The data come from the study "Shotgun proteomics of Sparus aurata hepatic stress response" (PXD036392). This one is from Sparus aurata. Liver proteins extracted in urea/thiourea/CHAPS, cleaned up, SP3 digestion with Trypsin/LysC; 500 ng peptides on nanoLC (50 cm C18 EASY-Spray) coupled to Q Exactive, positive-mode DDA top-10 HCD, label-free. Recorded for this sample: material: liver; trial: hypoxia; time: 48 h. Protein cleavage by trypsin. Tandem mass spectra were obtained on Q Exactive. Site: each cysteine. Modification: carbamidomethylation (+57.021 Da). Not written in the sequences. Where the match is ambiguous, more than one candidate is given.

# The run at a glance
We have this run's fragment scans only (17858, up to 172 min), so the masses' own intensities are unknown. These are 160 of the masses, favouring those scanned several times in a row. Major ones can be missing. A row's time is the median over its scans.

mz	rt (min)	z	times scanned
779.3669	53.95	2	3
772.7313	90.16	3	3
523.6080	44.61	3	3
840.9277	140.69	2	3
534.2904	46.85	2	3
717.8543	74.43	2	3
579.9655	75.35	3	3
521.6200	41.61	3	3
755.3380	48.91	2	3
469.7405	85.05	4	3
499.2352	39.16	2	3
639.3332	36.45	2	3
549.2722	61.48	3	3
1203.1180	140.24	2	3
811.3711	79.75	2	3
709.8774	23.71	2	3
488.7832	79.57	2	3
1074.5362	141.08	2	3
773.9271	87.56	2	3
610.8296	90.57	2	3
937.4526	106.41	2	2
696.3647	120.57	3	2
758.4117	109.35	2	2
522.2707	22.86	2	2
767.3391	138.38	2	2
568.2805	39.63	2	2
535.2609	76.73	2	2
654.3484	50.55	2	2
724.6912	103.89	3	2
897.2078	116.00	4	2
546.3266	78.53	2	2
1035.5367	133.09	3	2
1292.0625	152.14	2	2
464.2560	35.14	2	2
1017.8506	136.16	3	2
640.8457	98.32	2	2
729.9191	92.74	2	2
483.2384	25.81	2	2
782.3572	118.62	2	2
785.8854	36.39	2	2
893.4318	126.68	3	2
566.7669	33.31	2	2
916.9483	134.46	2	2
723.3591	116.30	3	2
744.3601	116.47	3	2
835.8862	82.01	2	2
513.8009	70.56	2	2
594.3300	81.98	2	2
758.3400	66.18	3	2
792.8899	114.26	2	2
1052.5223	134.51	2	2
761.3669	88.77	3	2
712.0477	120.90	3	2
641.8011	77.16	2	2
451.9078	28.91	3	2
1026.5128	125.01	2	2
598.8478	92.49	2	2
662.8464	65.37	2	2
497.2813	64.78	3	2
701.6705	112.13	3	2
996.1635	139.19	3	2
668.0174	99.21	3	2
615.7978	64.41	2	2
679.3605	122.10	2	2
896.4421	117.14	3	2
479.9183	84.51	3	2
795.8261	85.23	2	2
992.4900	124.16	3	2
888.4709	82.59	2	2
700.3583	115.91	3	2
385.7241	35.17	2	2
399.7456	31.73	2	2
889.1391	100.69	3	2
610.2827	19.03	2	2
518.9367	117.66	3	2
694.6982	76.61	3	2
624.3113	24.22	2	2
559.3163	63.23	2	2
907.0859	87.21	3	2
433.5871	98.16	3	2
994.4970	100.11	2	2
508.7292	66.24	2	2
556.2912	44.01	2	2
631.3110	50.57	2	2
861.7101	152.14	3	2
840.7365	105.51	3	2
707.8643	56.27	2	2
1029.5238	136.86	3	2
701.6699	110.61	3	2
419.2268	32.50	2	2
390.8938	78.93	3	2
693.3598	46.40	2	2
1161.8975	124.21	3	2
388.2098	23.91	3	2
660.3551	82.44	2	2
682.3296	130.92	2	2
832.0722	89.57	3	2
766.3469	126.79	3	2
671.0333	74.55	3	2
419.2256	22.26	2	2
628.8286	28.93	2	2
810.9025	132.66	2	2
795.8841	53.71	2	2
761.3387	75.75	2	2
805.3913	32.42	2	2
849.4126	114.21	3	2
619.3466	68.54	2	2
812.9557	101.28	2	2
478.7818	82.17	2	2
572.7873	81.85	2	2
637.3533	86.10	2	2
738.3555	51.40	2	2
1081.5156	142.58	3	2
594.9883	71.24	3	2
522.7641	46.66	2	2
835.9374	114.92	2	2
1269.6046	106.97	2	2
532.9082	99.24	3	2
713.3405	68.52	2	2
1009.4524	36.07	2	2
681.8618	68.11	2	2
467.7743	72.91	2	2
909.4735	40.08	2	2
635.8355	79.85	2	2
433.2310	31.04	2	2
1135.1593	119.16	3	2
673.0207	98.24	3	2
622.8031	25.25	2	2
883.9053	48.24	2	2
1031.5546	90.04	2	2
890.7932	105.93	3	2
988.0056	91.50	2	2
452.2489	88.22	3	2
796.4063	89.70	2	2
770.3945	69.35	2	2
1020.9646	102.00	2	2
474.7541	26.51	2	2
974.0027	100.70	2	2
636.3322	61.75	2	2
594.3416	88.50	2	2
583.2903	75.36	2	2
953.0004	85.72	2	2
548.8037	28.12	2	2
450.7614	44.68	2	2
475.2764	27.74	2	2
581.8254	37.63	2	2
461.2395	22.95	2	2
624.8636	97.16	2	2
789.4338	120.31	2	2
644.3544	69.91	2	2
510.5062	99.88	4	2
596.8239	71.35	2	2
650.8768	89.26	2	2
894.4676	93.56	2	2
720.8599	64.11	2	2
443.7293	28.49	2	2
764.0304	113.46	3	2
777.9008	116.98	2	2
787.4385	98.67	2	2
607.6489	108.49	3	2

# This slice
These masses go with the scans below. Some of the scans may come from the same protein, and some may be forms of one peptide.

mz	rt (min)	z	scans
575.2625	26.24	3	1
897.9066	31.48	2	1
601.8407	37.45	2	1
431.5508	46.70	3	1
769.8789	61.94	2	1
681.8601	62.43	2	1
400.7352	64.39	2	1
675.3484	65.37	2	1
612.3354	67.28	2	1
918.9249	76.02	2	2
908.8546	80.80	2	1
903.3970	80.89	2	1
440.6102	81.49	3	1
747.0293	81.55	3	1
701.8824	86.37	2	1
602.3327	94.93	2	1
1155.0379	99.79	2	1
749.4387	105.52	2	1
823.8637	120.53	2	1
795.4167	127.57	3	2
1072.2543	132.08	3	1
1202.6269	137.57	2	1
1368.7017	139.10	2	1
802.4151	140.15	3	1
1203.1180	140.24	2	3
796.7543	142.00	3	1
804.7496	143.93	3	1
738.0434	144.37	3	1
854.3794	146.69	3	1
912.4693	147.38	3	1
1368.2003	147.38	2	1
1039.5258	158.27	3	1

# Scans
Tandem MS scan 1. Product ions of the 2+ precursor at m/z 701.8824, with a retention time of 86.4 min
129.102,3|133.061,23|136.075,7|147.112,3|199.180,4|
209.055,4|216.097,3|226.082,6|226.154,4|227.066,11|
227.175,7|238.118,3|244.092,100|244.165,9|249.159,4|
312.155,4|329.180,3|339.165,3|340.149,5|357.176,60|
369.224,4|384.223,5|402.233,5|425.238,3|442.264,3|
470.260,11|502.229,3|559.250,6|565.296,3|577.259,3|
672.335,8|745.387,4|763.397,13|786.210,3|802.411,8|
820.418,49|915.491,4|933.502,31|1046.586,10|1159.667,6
Identified fragments:
147.112: y1+ +K
244.165: y2+ +P
402.233: y4+ +GT
565.296: y5+ +Y
763.397: y7+ +PT
820.418: y8+ +G
933.502: y9+ +L
1046.586: y10+ +L
1159.667: y11+ +L
244.092: b2+ +DQ
357.176: b3+ +L
470.260: b4+ +L
129.102: y1-H2O+
226.154: y2-H2O+
384.223: y4-H2O+
745.387: y7-H2O+
802.411: y8-H2O+
915.491: y9-H2O+
226.082: b2-H2O+
227.066: b2-NH3+
339.165: b3-H2O+
340.149: b3-NH3+
216.097: a2+
329.180: a3+
442.264: a4+
199.180: int LL-CO
227.175: int LL
136.075: immonium Y
Peptide call: DQLLLGPTYGTPK (0.99)
Protein: Trifunctional enzyme subunit beta, mitochondrial (HADHB, A0A671VLM2)

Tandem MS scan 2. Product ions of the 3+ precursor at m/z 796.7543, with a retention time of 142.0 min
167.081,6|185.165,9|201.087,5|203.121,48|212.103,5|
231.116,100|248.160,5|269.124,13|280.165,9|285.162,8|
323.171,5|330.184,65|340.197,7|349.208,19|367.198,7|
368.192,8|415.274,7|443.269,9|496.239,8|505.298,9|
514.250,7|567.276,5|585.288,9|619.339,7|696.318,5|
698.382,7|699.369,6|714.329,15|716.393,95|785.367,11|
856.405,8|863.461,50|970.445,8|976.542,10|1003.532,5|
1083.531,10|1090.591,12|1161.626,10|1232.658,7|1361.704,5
Identified fragments:
248.160: y2+ +TK
349.208: y3+ +T
505.298: y5+ +GV
619.339: y6+ +N
716.393: y7+ +P
863.461: y8+ +F
976.542: y9+ +L
1090.591: y10+ +N
1161.626: y11+ +A
1232.658: y12+ +A
1361.704: y13+ +E
231.116: b2+ +VM
330.184: b3+ +V
443.269: b4+ +I
698.382: y7-H2O+
699.369: y7-NH3+
203.121: a2+
415.274: a4+
201.087: int EA
212.103: int PN
269.124: int PNG
368.192: int PNGV
514.250: int PSLSE
585.288: int PSLSEA
Peptide call: VMVIPSLSEAEAANLFPNGVTTK (0.99)
Protein: Peroxiredoxin-6 (prdx6, A0A671V7L5)

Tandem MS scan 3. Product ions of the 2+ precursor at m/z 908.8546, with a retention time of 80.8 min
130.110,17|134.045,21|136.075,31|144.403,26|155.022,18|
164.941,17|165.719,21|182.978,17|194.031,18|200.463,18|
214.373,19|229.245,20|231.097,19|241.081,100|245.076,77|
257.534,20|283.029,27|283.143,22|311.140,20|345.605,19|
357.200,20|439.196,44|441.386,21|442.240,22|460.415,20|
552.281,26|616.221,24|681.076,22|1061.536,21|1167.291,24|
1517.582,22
Identified fragments:
134.045: y1+ +D
311.140: b2+ +YF
439.196: b3+ +Q
552.281: b4+ +I
245.076: y2-H2O+
283.143: a2+
136.075: immonium Y
Peptide call: YFQINQDEEEEEED (0.90)
Protein: Large ribosomal subunit protein eL22 (RPL22, A0A671U4B1)

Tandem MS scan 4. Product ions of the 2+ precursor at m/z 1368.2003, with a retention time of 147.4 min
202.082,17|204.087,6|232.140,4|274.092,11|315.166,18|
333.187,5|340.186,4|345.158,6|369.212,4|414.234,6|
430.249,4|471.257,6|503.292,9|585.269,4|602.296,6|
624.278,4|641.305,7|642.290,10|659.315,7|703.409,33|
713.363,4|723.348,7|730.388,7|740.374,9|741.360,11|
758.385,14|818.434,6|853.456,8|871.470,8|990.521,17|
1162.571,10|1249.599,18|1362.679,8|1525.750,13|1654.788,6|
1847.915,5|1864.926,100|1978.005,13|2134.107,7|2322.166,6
Identified fragments:
232.140: y2+ +GR
333.187: y3+ +T
503.292: y5+ +GL
703.409: y7+ +SL
818.434: y8+ +D
990.521: y10+ +TA
1162.571: y12+ +GD
1249.599: y13+ +S
1362.679: y14+ +L
1525.750: y15+ +Y
1654.788: y16+ +E
1864.926: y18+ +PL
1978.005: y19+ +I
2134.107: y21+ +GV
2322.166: y23+ +GM
202.082: b2+ +SN
315.166: b3+ +L
414.234: b4+ +V
471.257: b5+ +G
602.296: b6+ +M
659.315: b7+ +G
758.385: b8+ +V
871.470: b9+ +I
1847.915: y18-NH3+
585.269: b6-NH3+
641.305: b7-H2O+
642.290: b7-NH3+
740.374: b8-H2O+
741.360: b8-NH3+
853.456: b9-H2O+
730.388: a8+
340.186: int PLE
345.158: int VGMG
Peptide call: SNLVGMGVIPLEYLSGDTADSLGLTGR (0.99)
Protein: Cytoplasmic aconitate hydratase (ACO1, A0A671UBD4)

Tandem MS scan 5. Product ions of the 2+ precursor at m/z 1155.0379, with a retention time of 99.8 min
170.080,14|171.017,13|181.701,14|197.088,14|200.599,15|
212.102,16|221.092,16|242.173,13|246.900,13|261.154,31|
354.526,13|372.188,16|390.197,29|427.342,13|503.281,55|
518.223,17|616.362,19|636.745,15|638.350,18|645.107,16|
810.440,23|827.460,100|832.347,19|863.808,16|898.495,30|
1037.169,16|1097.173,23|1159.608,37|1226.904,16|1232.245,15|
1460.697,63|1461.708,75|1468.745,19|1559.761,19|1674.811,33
Identified fragments:
261.154: y2+ +NK
390.197: y3+ +E
503.281: y4+ +L
616.362: y5+ +I
827.460: y7+ +PN
898.495: y8+ +A
1159.608: y11+ +GGF
1460.697: y14+ +GDE
1559.761: y15+ +V
221.092: b2+ +YG
372.188: y3-H2O+
810.440: y7-NH3+
832.347: b8-NH3+
212.102: int PN
1461.708: y14+ 13C
Peptide call: YGQDATNVGDEGGFAPNILENK (0.90)
Protein: phosphopyruvate hydratase (eno1b, A0A671XLL4)

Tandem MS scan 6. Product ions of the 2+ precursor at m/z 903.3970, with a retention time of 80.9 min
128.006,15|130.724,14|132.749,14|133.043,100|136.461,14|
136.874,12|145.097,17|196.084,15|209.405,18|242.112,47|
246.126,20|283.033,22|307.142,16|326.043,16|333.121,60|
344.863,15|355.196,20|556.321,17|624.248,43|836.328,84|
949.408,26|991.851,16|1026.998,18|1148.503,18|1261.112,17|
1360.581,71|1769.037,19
Identified fragments:
307.142: y2+ +CK
624.248: y5+ +GME
836.328: y7+ +PD
949.408: y8+ +L
1148.503: y10+ +AQ
1360.581: y12+ +PD
333.121: b3+ +TAC
145.097: a2+
133.043: immonium C(cam)
Peptide call: TACLPDAQLPDGMECK (0.90)
Protein: trypsin (LOC115596837, A0A671WY39)

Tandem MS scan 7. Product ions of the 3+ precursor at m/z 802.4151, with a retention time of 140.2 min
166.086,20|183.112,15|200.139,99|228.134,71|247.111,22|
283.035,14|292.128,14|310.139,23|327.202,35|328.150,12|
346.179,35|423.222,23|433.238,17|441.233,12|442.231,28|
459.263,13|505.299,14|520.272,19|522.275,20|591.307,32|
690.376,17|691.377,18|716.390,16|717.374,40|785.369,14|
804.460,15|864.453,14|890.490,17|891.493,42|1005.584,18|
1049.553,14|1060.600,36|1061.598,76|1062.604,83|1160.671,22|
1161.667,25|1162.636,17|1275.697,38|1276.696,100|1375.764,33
Identified fragments:
505.299: y5+
717.374: y7+ +PN(deam)
864.453: y8+ +F
247.111: b2+ +VM(ox)
346.179: b3+ +V
459.263: b4+ +I
183.112: b2-CH4SO+
Peptide call: VM(ox)VIPSLSEAEAANLFPN(deam)GVTTK (0.85)
Protein: Peroxiredoxin-6 (prdx6, A0A671V7L5)

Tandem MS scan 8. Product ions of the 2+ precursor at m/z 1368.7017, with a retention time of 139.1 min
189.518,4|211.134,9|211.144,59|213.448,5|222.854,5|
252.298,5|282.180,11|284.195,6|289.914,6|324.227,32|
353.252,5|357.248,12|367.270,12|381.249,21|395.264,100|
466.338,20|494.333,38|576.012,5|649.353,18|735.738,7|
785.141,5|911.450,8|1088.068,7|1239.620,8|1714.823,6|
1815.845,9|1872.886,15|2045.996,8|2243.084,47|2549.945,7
Identified fragments:
357.248: y3+ +PLK
649.353: y5+ +YE
911.450: y7+ +FD
1239.620: y11+
1714.823: y16+
1815.845: y17+ +T
1872.886: y18+ +G
2243.084: y22+
211.144: b2+ +PL
324.227: b3+ +I
395.264: b4+ +A
494.333: b5+ +V
367.270: a4+
466.338: a5+
284.195: int IAV
381.249: int IAVP
Peptide call: PLIAVPTTAGTGSETTGSAIFDYEPLK (0.90)
Protein: Hydroxyacid-oxoacid transhydrogenase, mitochondrial (ADHFE1, A0A671TVC4)

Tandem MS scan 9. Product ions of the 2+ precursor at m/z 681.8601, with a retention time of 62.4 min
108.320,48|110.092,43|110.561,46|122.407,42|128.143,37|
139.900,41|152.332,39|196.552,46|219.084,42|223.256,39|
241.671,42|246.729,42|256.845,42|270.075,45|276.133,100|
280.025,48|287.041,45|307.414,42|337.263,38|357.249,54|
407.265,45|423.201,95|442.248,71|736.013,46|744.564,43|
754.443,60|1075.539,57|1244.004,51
Identified fragments: none made
Peptide call: unidentified

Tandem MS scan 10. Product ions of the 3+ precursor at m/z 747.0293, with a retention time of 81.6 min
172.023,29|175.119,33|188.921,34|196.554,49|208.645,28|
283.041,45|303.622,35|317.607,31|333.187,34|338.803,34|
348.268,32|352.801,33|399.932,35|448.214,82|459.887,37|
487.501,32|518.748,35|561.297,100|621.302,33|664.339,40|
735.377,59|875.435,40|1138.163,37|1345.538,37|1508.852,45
Identified fragments:
175.119: y1+ +R
333.187: y3+ +AS
448.214: y4+ +D
561.297: y5+ +I
875.435: y7+ +QW
664.339: b6+
735.377: b7+ +A
Peptide call: LGEHNIAVNEGTEQWIDASR (0.90)
Protein: trypsin (LOC115578952, A0A671W1D8)

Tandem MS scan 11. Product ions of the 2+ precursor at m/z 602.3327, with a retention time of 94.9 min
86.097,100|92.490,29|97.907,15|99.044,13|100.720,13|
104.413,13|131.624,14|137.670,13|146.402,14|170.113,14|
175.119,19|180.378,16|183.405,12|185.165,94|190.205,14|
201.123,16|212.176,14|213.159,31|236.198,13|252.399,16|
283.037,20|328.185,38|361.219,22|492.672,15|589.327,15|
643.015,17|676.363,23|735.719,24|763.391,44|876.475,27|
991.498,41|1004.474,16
Identified fragments:
175.119: y1+ +R
361.219: y3+ +SV
589.327: y5+ +LD
676.363: y6+ +S
763.391: y7+ +S
876.475: y8+ +L
991.498: y9+ +D
213.159: b2+ +LV
328.185: b3+ +D
185.165: a2+
201.123: int LS
86.097: immonium L/I
Peptide call: LVDLSSLDSVR (0.99)
Protein: Zgc:64106 (zgc:64106, A0A671U413)

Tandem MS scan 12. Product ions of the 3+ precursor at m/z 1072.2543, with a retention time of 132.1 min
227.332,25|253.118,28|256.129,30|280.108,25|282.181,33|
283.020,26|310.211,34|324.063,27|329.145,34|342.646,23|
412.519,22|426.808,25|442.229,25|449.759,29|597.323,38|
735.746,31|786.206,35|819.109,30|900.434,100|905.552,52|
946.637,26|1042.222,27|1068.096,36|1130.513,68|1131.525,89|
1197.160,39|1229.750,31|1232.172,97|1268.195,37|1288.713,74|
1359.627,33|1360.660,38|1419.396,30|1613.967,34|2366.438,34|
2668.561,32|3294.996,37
Identified fragments:
253.118: y2+ +FS
905.552: b9+
1613.967: b17+
1068.096: b21++
1232.172: b24++ +QEA
1288.713: b25++ +I
282.181: b3-H2O+
329.145: int QEA
442.229: int QEAI
Peptide call: LVSRPALPAPAVGIGTLHQQQQEAILTATFS (0.60)
Protein: 2-oxoadipate dehydrogenase complex component E1 (DHTKD1, A0A671UUT2), if the peptide is right

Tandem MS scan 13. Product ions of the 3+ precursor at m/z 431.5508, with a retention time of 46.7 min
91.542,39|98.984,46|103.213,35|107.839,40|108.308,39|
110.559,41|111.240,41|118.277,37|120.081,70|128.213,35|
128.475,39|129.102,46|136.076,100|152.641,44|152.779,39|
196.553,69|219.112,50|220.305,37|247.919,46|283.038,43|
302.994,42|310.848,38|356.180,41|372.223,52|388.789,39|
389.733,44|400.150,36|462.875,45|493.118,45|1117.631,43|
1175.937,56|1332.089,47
Identified fragments:
129.102: b2++ +KK
372.223: b3+ +D
Peptide call: KKDLSQPDSSTS (0.60)
Protein: E3 ubiquitin-protein ligase RNF144B (rnf144b, A0A671V7P3), if the peptide is right

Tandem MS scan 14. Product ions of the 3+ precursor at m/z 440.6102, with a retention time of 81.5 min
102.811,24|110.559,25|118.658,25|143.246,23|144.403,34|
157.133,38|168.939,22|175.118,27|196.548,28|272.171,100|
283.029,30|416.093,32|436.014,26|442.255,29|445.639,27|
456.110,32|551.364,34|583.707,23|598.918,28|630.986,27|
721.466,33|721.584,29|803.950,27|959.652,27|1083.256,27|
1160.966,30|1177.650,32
Identified fragments:
175.118: y1+ +R
272.171: y2+ +P
551.364: b5+
721.466: b7+ +LG
157.133: a2+
Peptide call: AIRPILGIVDPR (0.90)
Protein: Hydroxyacid-oxoacid transhydrogenase, mitochondrial (ADHFE1, A0A671TVC4)

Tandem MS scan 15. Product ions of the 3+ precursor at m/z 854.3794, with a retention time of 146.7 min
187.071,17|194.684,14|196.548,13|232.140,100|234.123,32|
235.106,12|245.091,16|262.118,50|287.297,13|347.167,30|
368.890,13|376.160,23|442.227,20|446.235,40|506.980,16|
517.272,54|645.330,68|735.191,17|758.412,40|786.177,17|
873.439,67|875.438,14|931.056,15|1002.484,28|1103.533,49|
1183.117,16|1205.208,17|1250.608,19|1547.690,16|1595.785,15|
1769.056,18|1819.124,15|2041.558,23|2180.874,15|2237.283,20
Identified fragments:
232.140: y2+ +GR
347.167: y3+ +D
446.235: y4+ +V
517.272: y5+ +A
645.330: y6+ +Q
758.412: y7+ +L
873.439: y8+ +D
1002.484: y9+ +E
1103.533: y10+ +T
1250.608: y11+ +F
262.118: b2+ +NF
376.160: b3+ +N
1547.690: y14-H2O+
245.091: b2-NH3+
234.123: a2+
187.071: int GE
Peptide call: NFNMDFNIGEEFTEDLQAVDGR (0.99)
Protein: Cellular retinoic acid-binding protein 1 (rbp5, A0A671WK85)

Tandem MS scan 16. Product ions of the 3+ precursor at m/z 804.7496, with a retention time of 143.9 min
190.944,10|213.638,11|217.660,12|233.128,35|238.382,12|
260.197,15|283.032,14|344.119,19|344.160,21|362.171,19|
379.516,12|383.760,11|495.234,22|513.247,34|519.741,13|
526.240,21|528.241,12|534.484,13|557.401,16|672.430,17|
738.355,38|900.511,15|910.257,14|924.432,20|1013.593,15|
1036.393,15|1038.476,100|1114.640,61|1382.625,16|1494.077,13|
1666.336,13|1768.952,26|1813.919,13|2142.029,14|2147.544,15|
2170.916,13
Identified fragments:
260.197: y2+ +IK
557.401: y5+ +IAL
672.430: y6+ +D
900.511: y8+ +NN
1013.593: y9+ +I
1114.640: y10+ +T
513.247: b4+
738.355: b6+ +PQ
924.432: b7+ +W
1038.476: b8+ +N
519.741: b8++
495.234: b4-H2O+
1382.625: b11-NH3+
344.119: int NND
344.160: int PYT-H2O
362.171: int PYT
526.240: int PQWN
Peptide call: (fo)-VFTHPQWNPYTINNDIALIK (0.85)
Protein: chymotrypsin (Q4QY74)

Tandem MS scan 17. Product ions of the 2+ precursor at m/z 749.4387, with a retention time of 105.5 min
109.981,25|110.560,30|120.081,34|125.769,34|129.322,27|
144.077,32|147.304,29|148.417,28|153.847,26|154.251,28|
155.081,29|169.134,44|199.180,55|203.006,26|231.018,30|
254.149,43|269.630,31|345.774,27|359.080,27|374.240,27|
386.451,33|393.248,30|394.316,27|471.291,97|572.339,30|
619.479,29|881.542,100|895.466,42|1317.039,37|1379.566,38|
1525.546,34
Identified fragments:
374.240: y3+ +NLK
471.291: y4+ +P
572.339: y5+ +T
881.542: y8+ +PVL
254.149: int PGV
Peptide call: IPGVSYPVLTPNLK (0.90)
Protein: hydroxymethylglutaryl-CoA lyase (HMGCL, A0A671W7H6)

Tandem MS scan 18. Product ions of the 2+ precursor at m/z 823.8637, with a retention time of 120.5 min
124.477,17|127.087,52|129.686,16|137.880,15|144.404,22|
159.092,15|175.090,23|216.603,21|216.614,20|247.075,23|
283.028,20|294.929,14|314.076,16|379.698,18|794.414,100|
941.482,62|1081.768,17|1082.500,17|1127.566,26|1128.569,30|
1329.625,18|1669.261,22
Identified fragments:
794.414: y7+
941.482: y8+ +F
1127.566: y9+ +W
1329.625: y11+ +SD
175.090: a2+
247.075: int MD
159.092: immonium W
1128.569: y9+ 13C
Peptide call: AMDSDWFGQTYLGR (0.90)
Protein: Trifunctional enzyme subunit beta, mitochondrial (HADHB, A0A671VLM2)

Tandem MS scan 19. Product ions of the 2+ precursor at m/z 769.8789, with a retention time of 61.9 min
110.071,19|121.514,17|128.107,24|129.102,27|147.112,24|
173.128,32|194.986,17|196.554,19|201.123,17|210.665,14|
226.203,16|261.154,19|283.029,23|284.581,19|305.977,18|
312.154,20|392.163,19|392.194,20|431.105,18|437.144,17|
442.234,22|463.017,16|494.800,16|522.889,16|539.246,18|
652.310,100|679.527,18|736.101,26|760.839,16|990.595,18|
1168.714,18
Identified fragments:
147.112: y1+ +K
261.154: y2+ +N
392.194: y3+ +M
652.310: y5+ +PY
201.123: b2+ +VT
129.102: y1-H2O+
312.154: b3-H2O+
173.128: a2+
392.163: int PYM
Peptide call: VTEGTSVNVPYMNK (0.90)
Protein: a variant or close relative of HLA class II histocompatibility antigen, DP alpha 1 chain-like (LOC115577694, A0A671TW68)

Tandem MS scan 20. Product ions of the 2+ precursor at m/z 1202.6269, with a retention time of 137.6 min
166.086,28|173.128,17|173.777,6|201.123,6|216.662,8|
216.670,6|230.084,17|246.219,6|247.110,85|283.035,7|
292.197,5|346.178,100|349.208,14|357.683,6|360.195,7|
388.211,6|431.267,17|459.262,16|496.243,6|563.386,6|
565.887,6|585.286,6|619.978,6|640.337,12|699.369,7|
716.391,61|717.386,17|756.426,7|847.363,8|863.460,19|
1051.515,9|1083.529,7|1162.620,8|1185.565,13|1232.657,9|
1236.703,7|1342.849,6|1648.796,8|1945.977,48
Relative to scan 7, this peptide measures about 0.98 Da lighter. The peaks in common include that scan's b2+, b3+ and b4+. Shifted by that mass: scan 7's y7+ to 716.391, y8+ to 863.460.
Identified fragments:
349.208: y3+ +TTK
716.391: y7+
863.460: y8+ +F
1232.657: y12+
1945.977: y19+
247.110: b2+ +VM(ox)
346.178: b3+ +V
459.262: b4+ +I
756.426: b7+ +PSL
699.369: y7-NH3+
431.267: a4+
173.128: int SL-CO
201.123: int SL
360.195: int M(ox)VI
585.286: int PSLSEA
Peptide call: VM(ox)VIPSLSEAEAANLFPNGVTTK (0.90)
Protein: Peroxiredoxin-6 (prdx6, A0A671V7L5)

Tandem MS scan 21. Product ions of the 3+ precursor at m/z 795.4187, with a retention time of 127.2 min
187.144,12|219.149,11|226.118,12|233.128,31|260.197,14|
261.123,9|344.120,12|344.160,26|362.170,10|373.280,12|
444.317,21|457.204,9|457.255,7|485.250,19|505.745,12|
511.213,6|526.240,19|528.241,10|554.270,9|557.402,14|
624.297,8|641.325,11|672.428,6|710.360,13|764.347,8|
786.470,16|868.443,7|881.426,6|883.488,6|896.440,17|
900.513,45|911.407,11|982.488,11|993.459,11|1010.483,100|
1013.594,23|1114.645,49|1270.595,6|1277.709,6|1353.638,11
Against scan 16, this peptide measures about 27.99 Da lighter. Recurring here: scan 16's y2+, y5+, y6+, y8+, y9+ and y10+. Moved by the same mass, divided by the ion's charge: scan 16's b4+ to 485.250, b6+ to 710.360, b7+ to 896.440, b8+ to 1010.483, b8++ to 505.745.
Identified fragments:
260.197: y2+ +IK
373.280: y3+ +L
187.144: y3++
444.317: y4+ +A
557.402: y5+ +I
672.428: y6+ +D
786.470: y7+ +N
900.513: y8+ +N
1013.594: y9+ +I
1114.645: y10+ +T
1277.709: y11+ +Y
485.250: b4+
710.360: b6+ +PQ
896.440: b7+ +W
1010.483: b8+ +N
505.745: b8++
554.270: b9++ +P
1270.595: b10+ +Y
883.488: y8-NH3+
993.459: b8-NH3+
1353.638: b11-H2O+
219.149: a2+
457.255: a4+
868.443: a7+
982.488: a8+
226.118: int PQ
233.128: int PY-CO
261.123: int PY
344.120: int NND
344.160: int PYT-H2O
362.170: int PYT
457.204: int INND
526.240: int PQWN
Peptide call: VFTHPQWNPYTINNDIALIK (0.99)
Protein: chymotrypsin (Q4QY74)

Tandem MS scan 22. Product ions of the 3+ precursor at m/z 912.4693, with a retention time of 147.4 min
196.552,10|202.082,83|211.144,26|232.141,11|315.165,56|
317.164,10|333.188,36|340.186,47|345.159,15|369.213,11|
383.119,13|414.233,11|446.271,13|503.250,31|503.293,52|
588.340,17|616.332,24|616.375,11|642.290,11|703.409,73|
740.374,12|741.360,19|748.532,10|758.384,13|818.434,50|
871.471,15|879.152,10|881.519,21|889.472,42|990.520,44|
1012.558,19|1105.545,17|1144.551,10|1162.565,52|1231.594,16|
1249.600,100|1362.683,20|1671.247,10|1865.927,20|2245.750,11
The same neutral mass as scan 4, in a different charge state and at about the same time. Recurring here: scan 4's y3+, y5+, y7+, y8+, y10+, y12+, y13+ and y14+.
Identified fragments:
232.141: y2+ +GR
333.188: y3+ +T
446.271: y4+ +L
503.293: y5+ +G
616.375: y6+ +L
703.409: y7+ +S
818.434: y8+ +D
889.472: y9+ +A
990.520: y10+ +T
1105.545: y11+ +D
1162.565: y12+ +G
1249.600: y13+ +S
1362.683: y14+ +L
202.082: b2+ +SN
315.165: b3+ +L
414.233: b4+ +V
758.384: b8+
871.471: b9+ +I
1144.551: y12-H2O+
1231.594: y13-H2O+
642.290: b7-NH3+
740.374: b8-H2O+
741.360: b8-NH3+
211.144: int IP
340.186: int PLE
345.159: int VGMG
503.250: int PLEY
616.332: int PLEYL
Peptide call: SNLVGMGVIPLEYLSGDTADSLGLTGR (0.99)
Protein: Cytoplasmic aconitate hydratase (ACO1, A0A671UBD4)

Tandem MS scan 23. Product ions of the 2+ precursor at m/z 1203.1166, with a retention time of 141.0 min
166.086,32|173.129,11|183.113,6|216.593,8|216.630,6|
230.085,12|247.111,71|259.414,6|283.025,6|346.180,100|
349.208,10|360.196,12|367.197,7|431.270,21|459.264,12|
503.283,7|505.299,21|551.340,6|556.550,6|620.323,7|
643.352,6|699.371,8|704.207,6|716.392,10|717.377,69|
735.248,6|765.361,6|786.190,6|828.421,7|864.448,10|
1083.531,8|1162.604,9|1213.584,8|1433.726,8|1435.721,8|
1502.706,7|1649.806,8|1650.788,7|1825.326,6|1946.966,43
The same neutral mass as scan 7, in a different charge state. Recurring here: that scan's b2+, b3+, b4+, y5+, y7+ and y8+.
Identified fragments:
349.208: y3+ +TTK
505.299: y5+ +GV
620.323: y6+ +N(deam)
717.377: y7+ +P
864.448: y8+ +F
1162.604: y11+ +ANL
1433.726: y14+ +AEA
1649.806: y16+ +SE
1946.966: y19+ +PSL
247.111: b2+ +VM(ox)
346.180: b3+ +V
459.264: b4+ +I
643.352: b6+ +PS
699.371: y7-H2O+
183.113: b2-CH4SO+
431.270: a4+
360.196: int M(ox)VI
Peptide call: VM(ox)VIPSLSEAEAANLFPN(deam)GVTTK (0.99)
Protein: Peroxiredoxin-6 (prdx6, A0A671V7L5)

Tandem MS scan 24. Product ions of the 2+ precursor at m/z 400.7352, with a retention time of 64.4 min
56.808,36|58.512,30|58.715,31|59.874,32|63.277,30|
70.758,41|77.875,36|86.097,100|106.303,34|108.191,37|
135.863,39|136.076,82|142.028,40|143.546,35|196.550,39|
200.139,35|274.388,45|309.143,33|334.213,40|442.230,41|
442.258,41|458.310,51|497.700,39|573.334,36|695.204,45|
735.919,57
Identified fragments:
458.310: y4+
573.334: y5+ +D
442.230: b4+
200.139: a2+
86.097: immonium L/I
Peptide call: NLDVIAR (0.98)
Protein: Kinesin family member 6 (KIF6, A0A671UDP9)

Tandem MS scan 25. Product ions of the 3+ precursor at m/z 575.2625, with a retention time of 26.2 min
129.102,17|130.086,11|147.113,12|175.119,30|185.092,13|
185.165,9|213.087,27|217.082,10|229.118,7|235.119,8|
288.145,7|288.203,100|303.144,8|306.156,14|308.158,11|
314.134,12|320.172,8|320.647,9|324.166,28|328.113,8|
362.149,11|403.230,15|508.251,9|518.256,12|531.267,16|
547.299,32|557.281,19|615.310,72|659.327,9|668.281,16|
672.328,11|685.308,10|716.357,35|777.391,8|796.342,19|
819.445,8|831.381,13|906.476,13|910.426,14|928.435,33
Identified fragments:
175.119: y1+ +R
288.203: y2+ +L
403.230: y3+ +D
518.256: y4+ +D
615.310: y5+ +P
308.158: y5++
716.357: y6+ +T
831.381: y7+ +D
928.435: y8+ +P
324.166: b3+ +VSH
508.251: b5+ +PS
668.281: b6+ +C
796.342: b7+ +Q
910.426: y8-H2O+
306.156: b3-H2O+
185.092: int PS
213.087: int PD
217.082: int DT
229.118: int DL
235.119: int HP
314.134: int PDT
328.113: int PDD
Peptide call: VSHPSCQPDTPDDLR (0.99)
Protein: Maleylacetoacetate isomerase (GSTZ1, A0A671U8C5)

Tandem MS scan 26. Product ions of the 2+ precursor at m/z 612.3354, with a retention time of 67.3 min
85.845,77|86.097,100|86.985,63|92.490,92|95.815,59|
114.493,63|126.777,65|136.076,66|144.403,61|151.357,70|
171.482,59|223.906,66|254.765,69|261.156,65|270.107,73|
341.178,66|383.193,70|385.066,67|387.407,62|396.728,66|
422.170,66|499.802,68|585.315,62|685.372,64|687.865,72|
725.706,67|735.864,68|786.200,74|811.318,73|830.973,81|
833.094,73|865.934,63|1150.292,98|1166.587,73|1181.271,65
Identified fragments:
261.156: y2+ +NK
383.193: b4+
341.178: y3-NH3+
86.097: immonium L/I
Peptide call: LPGDAILGEPNK (0.60)
Protein: Long-chain specific acyl-CoA dehydrogenase, mitochondrial (ACADL, A0A671WYB1), if the peptide is right

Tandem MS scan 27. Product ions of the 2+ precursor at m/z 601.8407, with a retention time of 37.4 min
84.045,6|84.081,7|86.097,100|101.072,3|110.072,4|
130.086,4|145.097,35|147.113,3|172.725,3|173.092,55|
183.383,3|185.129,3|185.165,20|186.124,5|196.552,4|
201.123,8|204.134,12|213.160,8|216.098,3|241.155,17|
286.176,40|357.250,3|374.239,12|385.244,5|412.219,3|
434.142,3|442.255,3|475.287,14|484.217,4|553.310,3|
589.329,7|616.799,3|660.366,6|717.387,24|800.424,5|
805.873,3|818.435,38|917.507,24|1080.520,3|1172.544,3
Identified fragments:
147.113: y1+ +K
204.134: y2+ +G
374.239: y4+ +GI
475.287: y5+ +T
589.329: y6+ +N
660.366: y7+ +A
717.387: y8+ +G
818.435: y9+ +T
917.507: y10+ +V
173.092: b2+ +TA
286.176: b3+ +I
385.244: b4+ +V
130.086: y1-NH3+
186.124: y2-H2O+
800.424: y9-H2O+
145.097: a2+
357.250: a4+
185.129: int AI
185.165: int IV-CO
201.123: int VT
213.160: int IV
216.098: int NT
84.081: immonium K-NH3
86.097: immonium L/I
Peptide call: TAIVTGANTGIGK (0.99)
Protein: Zgc:64106 (zgc:64106, A0A671U413)

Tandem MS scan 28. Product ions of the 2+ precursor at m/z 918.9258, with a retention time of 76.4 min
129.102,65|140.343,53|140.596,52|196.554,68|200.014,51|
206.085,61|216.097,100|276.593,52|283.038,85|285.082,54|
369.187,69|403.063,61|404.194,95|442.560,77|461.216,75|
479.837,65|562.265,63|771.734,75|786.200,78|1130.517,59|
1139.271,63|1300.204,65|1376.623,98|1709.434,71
Identified fragments: none made
Peptide call: none found

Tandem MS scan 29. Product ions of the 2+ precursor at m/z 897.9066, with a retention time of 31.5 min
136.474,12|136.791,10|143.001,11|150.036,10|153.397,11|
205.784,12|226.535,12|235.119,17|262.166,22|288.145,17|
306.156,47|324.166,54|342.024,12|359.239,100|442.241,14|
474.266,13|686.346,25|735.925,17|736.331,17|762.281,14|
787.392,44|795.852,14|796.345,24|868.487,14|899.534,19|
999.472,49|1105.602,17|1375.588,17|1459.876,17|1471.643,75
Compared with scan 25, this peptide measures about 71.03 Da heavier. Shared peaks include scan 25's b3+ and b7+. Shifted by that mass: scan 25's y2+ to 359.239 (y3+ here), y3+ to 474.266 (y4+ here), y5+ to 686.346 (y6+ here), y6+ to 787.392 (y7+ here), y8+ to 999.472 (y9+ here).
Identified fragments:
359.239: y3+ +LRA
474.266: y4+ +D
686.346: y6+ +PD
787.392: y7+ +T
999.472: y9+ +PD
1471.643: y13+
736.331: y13++
324.166: b3+ +VSH
796.345: b7+
795.852: y14-H2O++
306.156: b3-H2O+
235.119: int HP
Peptide call: VSHPSCQPDTPDDLRA (0.90)
Protein: Maleylacetoacetate isomerase (GSTZ1, A0A671U8C5)

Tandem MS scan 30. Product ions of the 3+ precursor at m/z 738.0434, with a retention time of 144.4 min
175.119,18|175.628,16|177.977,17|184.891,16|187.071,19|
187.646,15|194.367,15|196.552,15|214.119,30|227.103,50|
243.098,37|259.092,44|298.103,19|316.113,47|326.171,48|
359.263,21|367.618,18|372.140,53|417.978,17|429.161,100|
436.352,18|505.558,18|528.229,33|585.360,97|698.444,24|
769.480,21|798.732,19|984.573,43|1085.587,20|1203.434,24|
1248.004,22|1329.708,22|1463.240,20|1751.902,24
Identified fragments:
359.263: y3+ +VLK
585.360: y5+ +PE
698.444: y6+ +L
769.480: y7+ +A
984.573: y9+ +NT
1329.708: y12+ +MDV
243.098: b2+ +(ac)-AE
372.140: b3+ +E
429.161: b4+ +G
528.229: b5+ +V
187.071: int EG
214.119: int VN
227.103: int PE
259.092: int EE
298.103: int EEG-H2O
316.113: int EEG
326.171: int PEV
Peptide call: (ac)-AEEGVAAGGVMDVNTALPEVLK (0.90)
Protein: 40S ribosomal protein S12 (RPS12, A0A671VYI1)

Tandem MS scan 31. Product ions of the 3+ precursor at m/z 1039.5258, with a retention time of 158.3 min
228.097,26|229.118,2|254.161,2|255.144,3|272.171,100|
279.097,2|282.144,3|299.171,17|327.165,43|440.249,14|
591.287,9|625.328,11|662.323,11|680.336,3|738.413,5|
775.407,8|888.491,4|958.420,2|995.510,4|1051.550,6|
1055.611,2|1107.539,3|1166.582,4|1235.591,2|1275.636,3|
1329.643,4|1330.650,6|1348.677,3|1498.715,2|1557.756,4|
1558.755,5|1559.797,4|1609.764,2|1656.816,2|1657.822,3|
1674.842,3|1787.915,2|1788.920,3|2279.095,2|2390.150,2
Identified fragments:
272.171: y2+ +PR
591.287: y5+ +GFD
662.323: y6+ +A
775.407: y7+ +L
888.491: y8+ +L
1051.550: y9+ +Y
1166.582: y10+ +D
1329.643: y11+ +Y
1557.756: y13+ +DI
1656.816: y14+ +V
228.097: b2+ +(ac)-AN
327.165: b3+ +V
440.249: b4+ +L
625.328: b6+ +QG
738.413: b7+ +I
995.510: b9+ +QE
1674.842: b16+
1787.915: b17+ +I
254.161: y2-H2O+
255.144: y2-NH3+
1330.650: y24-NH3++
1657.822: b16-NH3+
299.171: a3+
229.118: int DI
279.097: int YD
1558.755: y13+ 13C
1788.920: b17+ 13C
Peptide call: (ac)-ANVLQGIQEIGSHAVDIYDYLLAGFDPR (0.99)
Protein: Elongation of very long chain fatty acids protein 1 (ELOVL1, A0A671V0V5)

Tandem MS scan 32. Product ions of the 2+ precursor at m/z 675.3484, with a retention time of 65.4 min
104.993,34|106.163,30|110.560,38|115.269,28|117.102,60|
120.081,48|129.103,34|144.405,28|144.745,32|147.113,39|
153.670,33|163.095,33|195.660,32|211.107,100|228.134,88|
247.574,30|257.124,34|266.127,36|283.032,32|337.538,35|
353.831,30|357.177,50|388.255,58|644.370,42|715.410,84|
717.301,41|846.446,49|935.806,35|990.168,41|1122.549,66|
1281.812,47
Identified fragments:
147.113: y1+ +K
388.255: y4+ +GAL
644.370: y7+ +GAQ
715.410: y8+ +A
846.446: y9+ +M
1122.549: y11+ +EF
228.134: b2+ +VQ
357.177: b3+ +E
129.103: y1-H2O+
211.107: b2-NH3+
257.124: int GAQ
120.081: immonium F
Peptide call: VQEFMAGAQGALK (0.99)
Protein: Translationally-controlled tumor protein homolog (TPT1, A0A671WRH3)

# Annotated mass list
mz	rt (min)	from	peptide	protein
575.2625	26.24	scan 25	VSHPSCQPDTPDDLR	GSTZ1
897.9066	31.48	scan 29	VSHPSCQPDTPDDLRA	GSTZ1
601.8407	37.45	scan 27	TAIVTGANTGIGK	Zgc:64106 (A0A671U413)
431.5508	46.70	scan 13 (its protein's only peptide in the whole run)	KKDLSQPDSSTS (uncertain)	rnf144b, if the peptide is right (rests on one peptide)
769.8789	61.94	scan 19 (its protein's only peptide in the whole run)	VTEGTSVNVPYMNK	a variant or close relative of HLA class II histocompatibility antigen, DP alpha 1 chain-like (A0A671TW68) (rests on one peptide)
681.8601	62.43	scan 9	not assigned	-
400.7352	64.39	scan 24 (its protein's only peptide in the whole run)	NLDVIAR	KIF6 (rests on one peptide)
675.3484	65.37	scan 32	VQEFMAGAQGALK	TPT1
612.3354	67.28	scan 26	LPGDAILGEPNK (uncertain)	ACADL, if the peptide is right
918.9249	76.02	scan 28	not assigned	-
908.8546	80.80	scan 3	YFQINQDEEEEEED	RPL22
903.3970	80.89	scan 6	TACLPDAQLPDGMECK	trypsin (A0A671WY39)
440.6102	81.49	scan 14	AIRPILGIVDPR	ADHFE1
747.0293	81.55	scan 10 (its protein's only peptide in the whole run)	LGEHNIAVNEGTEQWIDASR	trypsin (A0A671W1D8) (rests on one peptide)
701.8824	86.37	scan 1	DQLLLGPTYGTPK	HADHB
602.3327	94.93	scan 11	LVDLSSLDSVR	Zgc:64106 (A0A671U413)
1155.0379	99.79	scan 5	YGQDATNVGDEGGFAPNILENK	eno1b
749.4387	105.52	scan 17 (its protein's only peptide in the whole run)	IPGVSYPVLTPNLK	HMGCL (rests on one peptide)
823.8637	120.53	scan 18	AMDSDWFGQTYLGR	HADHB
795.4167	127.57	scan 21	VFTHPQWNPYTINNDIALIK	chymotrypsin (Q4QY74)
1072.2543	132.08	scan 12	LVSRPALPAPAVGIGTLHQQQQEAILTATFS (uncertain)	DHTKD1, if the peptide is right
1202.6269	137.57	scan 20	VM(ox)VIPSLSEAEAANLFPNGVTTK	prdx6
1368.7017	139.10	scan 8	PLIAVPTTAGTGSETTGSAIFDYEPLK	ADHFE1
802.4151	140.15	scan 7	VM(ox)VIPSLSEAEAANLFPN(deam)GVTTK	prdx6
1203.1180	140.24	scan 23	VM(ox)VIPSLSEAEAANLFPN(deam)GVTTK	prdx6
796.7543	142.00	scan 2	VMVIPSLSEAEAANLFPNGVTTK	prdx6
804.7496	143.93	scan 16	(fo)-VFTHPQWNPYTINNDIALIK	chymotrypsin (Q4QY74)
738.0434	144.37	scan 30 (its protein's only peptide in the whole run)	(ac)-AEEGVAAGGVMDVNTALPEVLK	RPS12 (rests on one peptide)
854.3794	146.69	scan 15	NFNMDFNIGEEFTEDLQAVDGR	rbp5
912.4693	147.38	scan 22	SNLVGMGVIPLEYLSGDTADSLGLTGR	ACO1
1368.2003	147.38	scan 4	SNLVGMGVIPLEYLSGDTADSLGLTGR	ACO1
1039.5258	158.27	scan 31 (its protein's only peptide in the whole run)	(ac)-ANVLQGIQEIGSHAVDIYDYLLAGFDPR	ELOVL1 (rests on one peptide)

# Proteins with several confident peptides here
- Scans 1 and 18: 2 peptides of Trifunctional enzyme subunit beta, mitochondrial (HADHB, A0A671VLM2). These scans cover residues 358-370 and 401-414 of its 483 residues.
- Scans 8 and 14: 2 peptides of Hydroxyacid-oxoacid transhydrogenase, mitochondrial (ADHFE1, A0A671TVC4). These scans cover residues 212-238 and 247-258 of its 499 residues.
- Scans 11 and 27: 2 peptides of Zgc:64106 (zgc:64106, A0A671U413). These scans cover residues 44-56 and 99-109 of its 321 residues.
- Scans 25 and 29: 2 peptides of Maleylacetoacetate isomerase (GSTZ1, A0A671U8C5). These scans cover residues 201-216 of its 216 residues.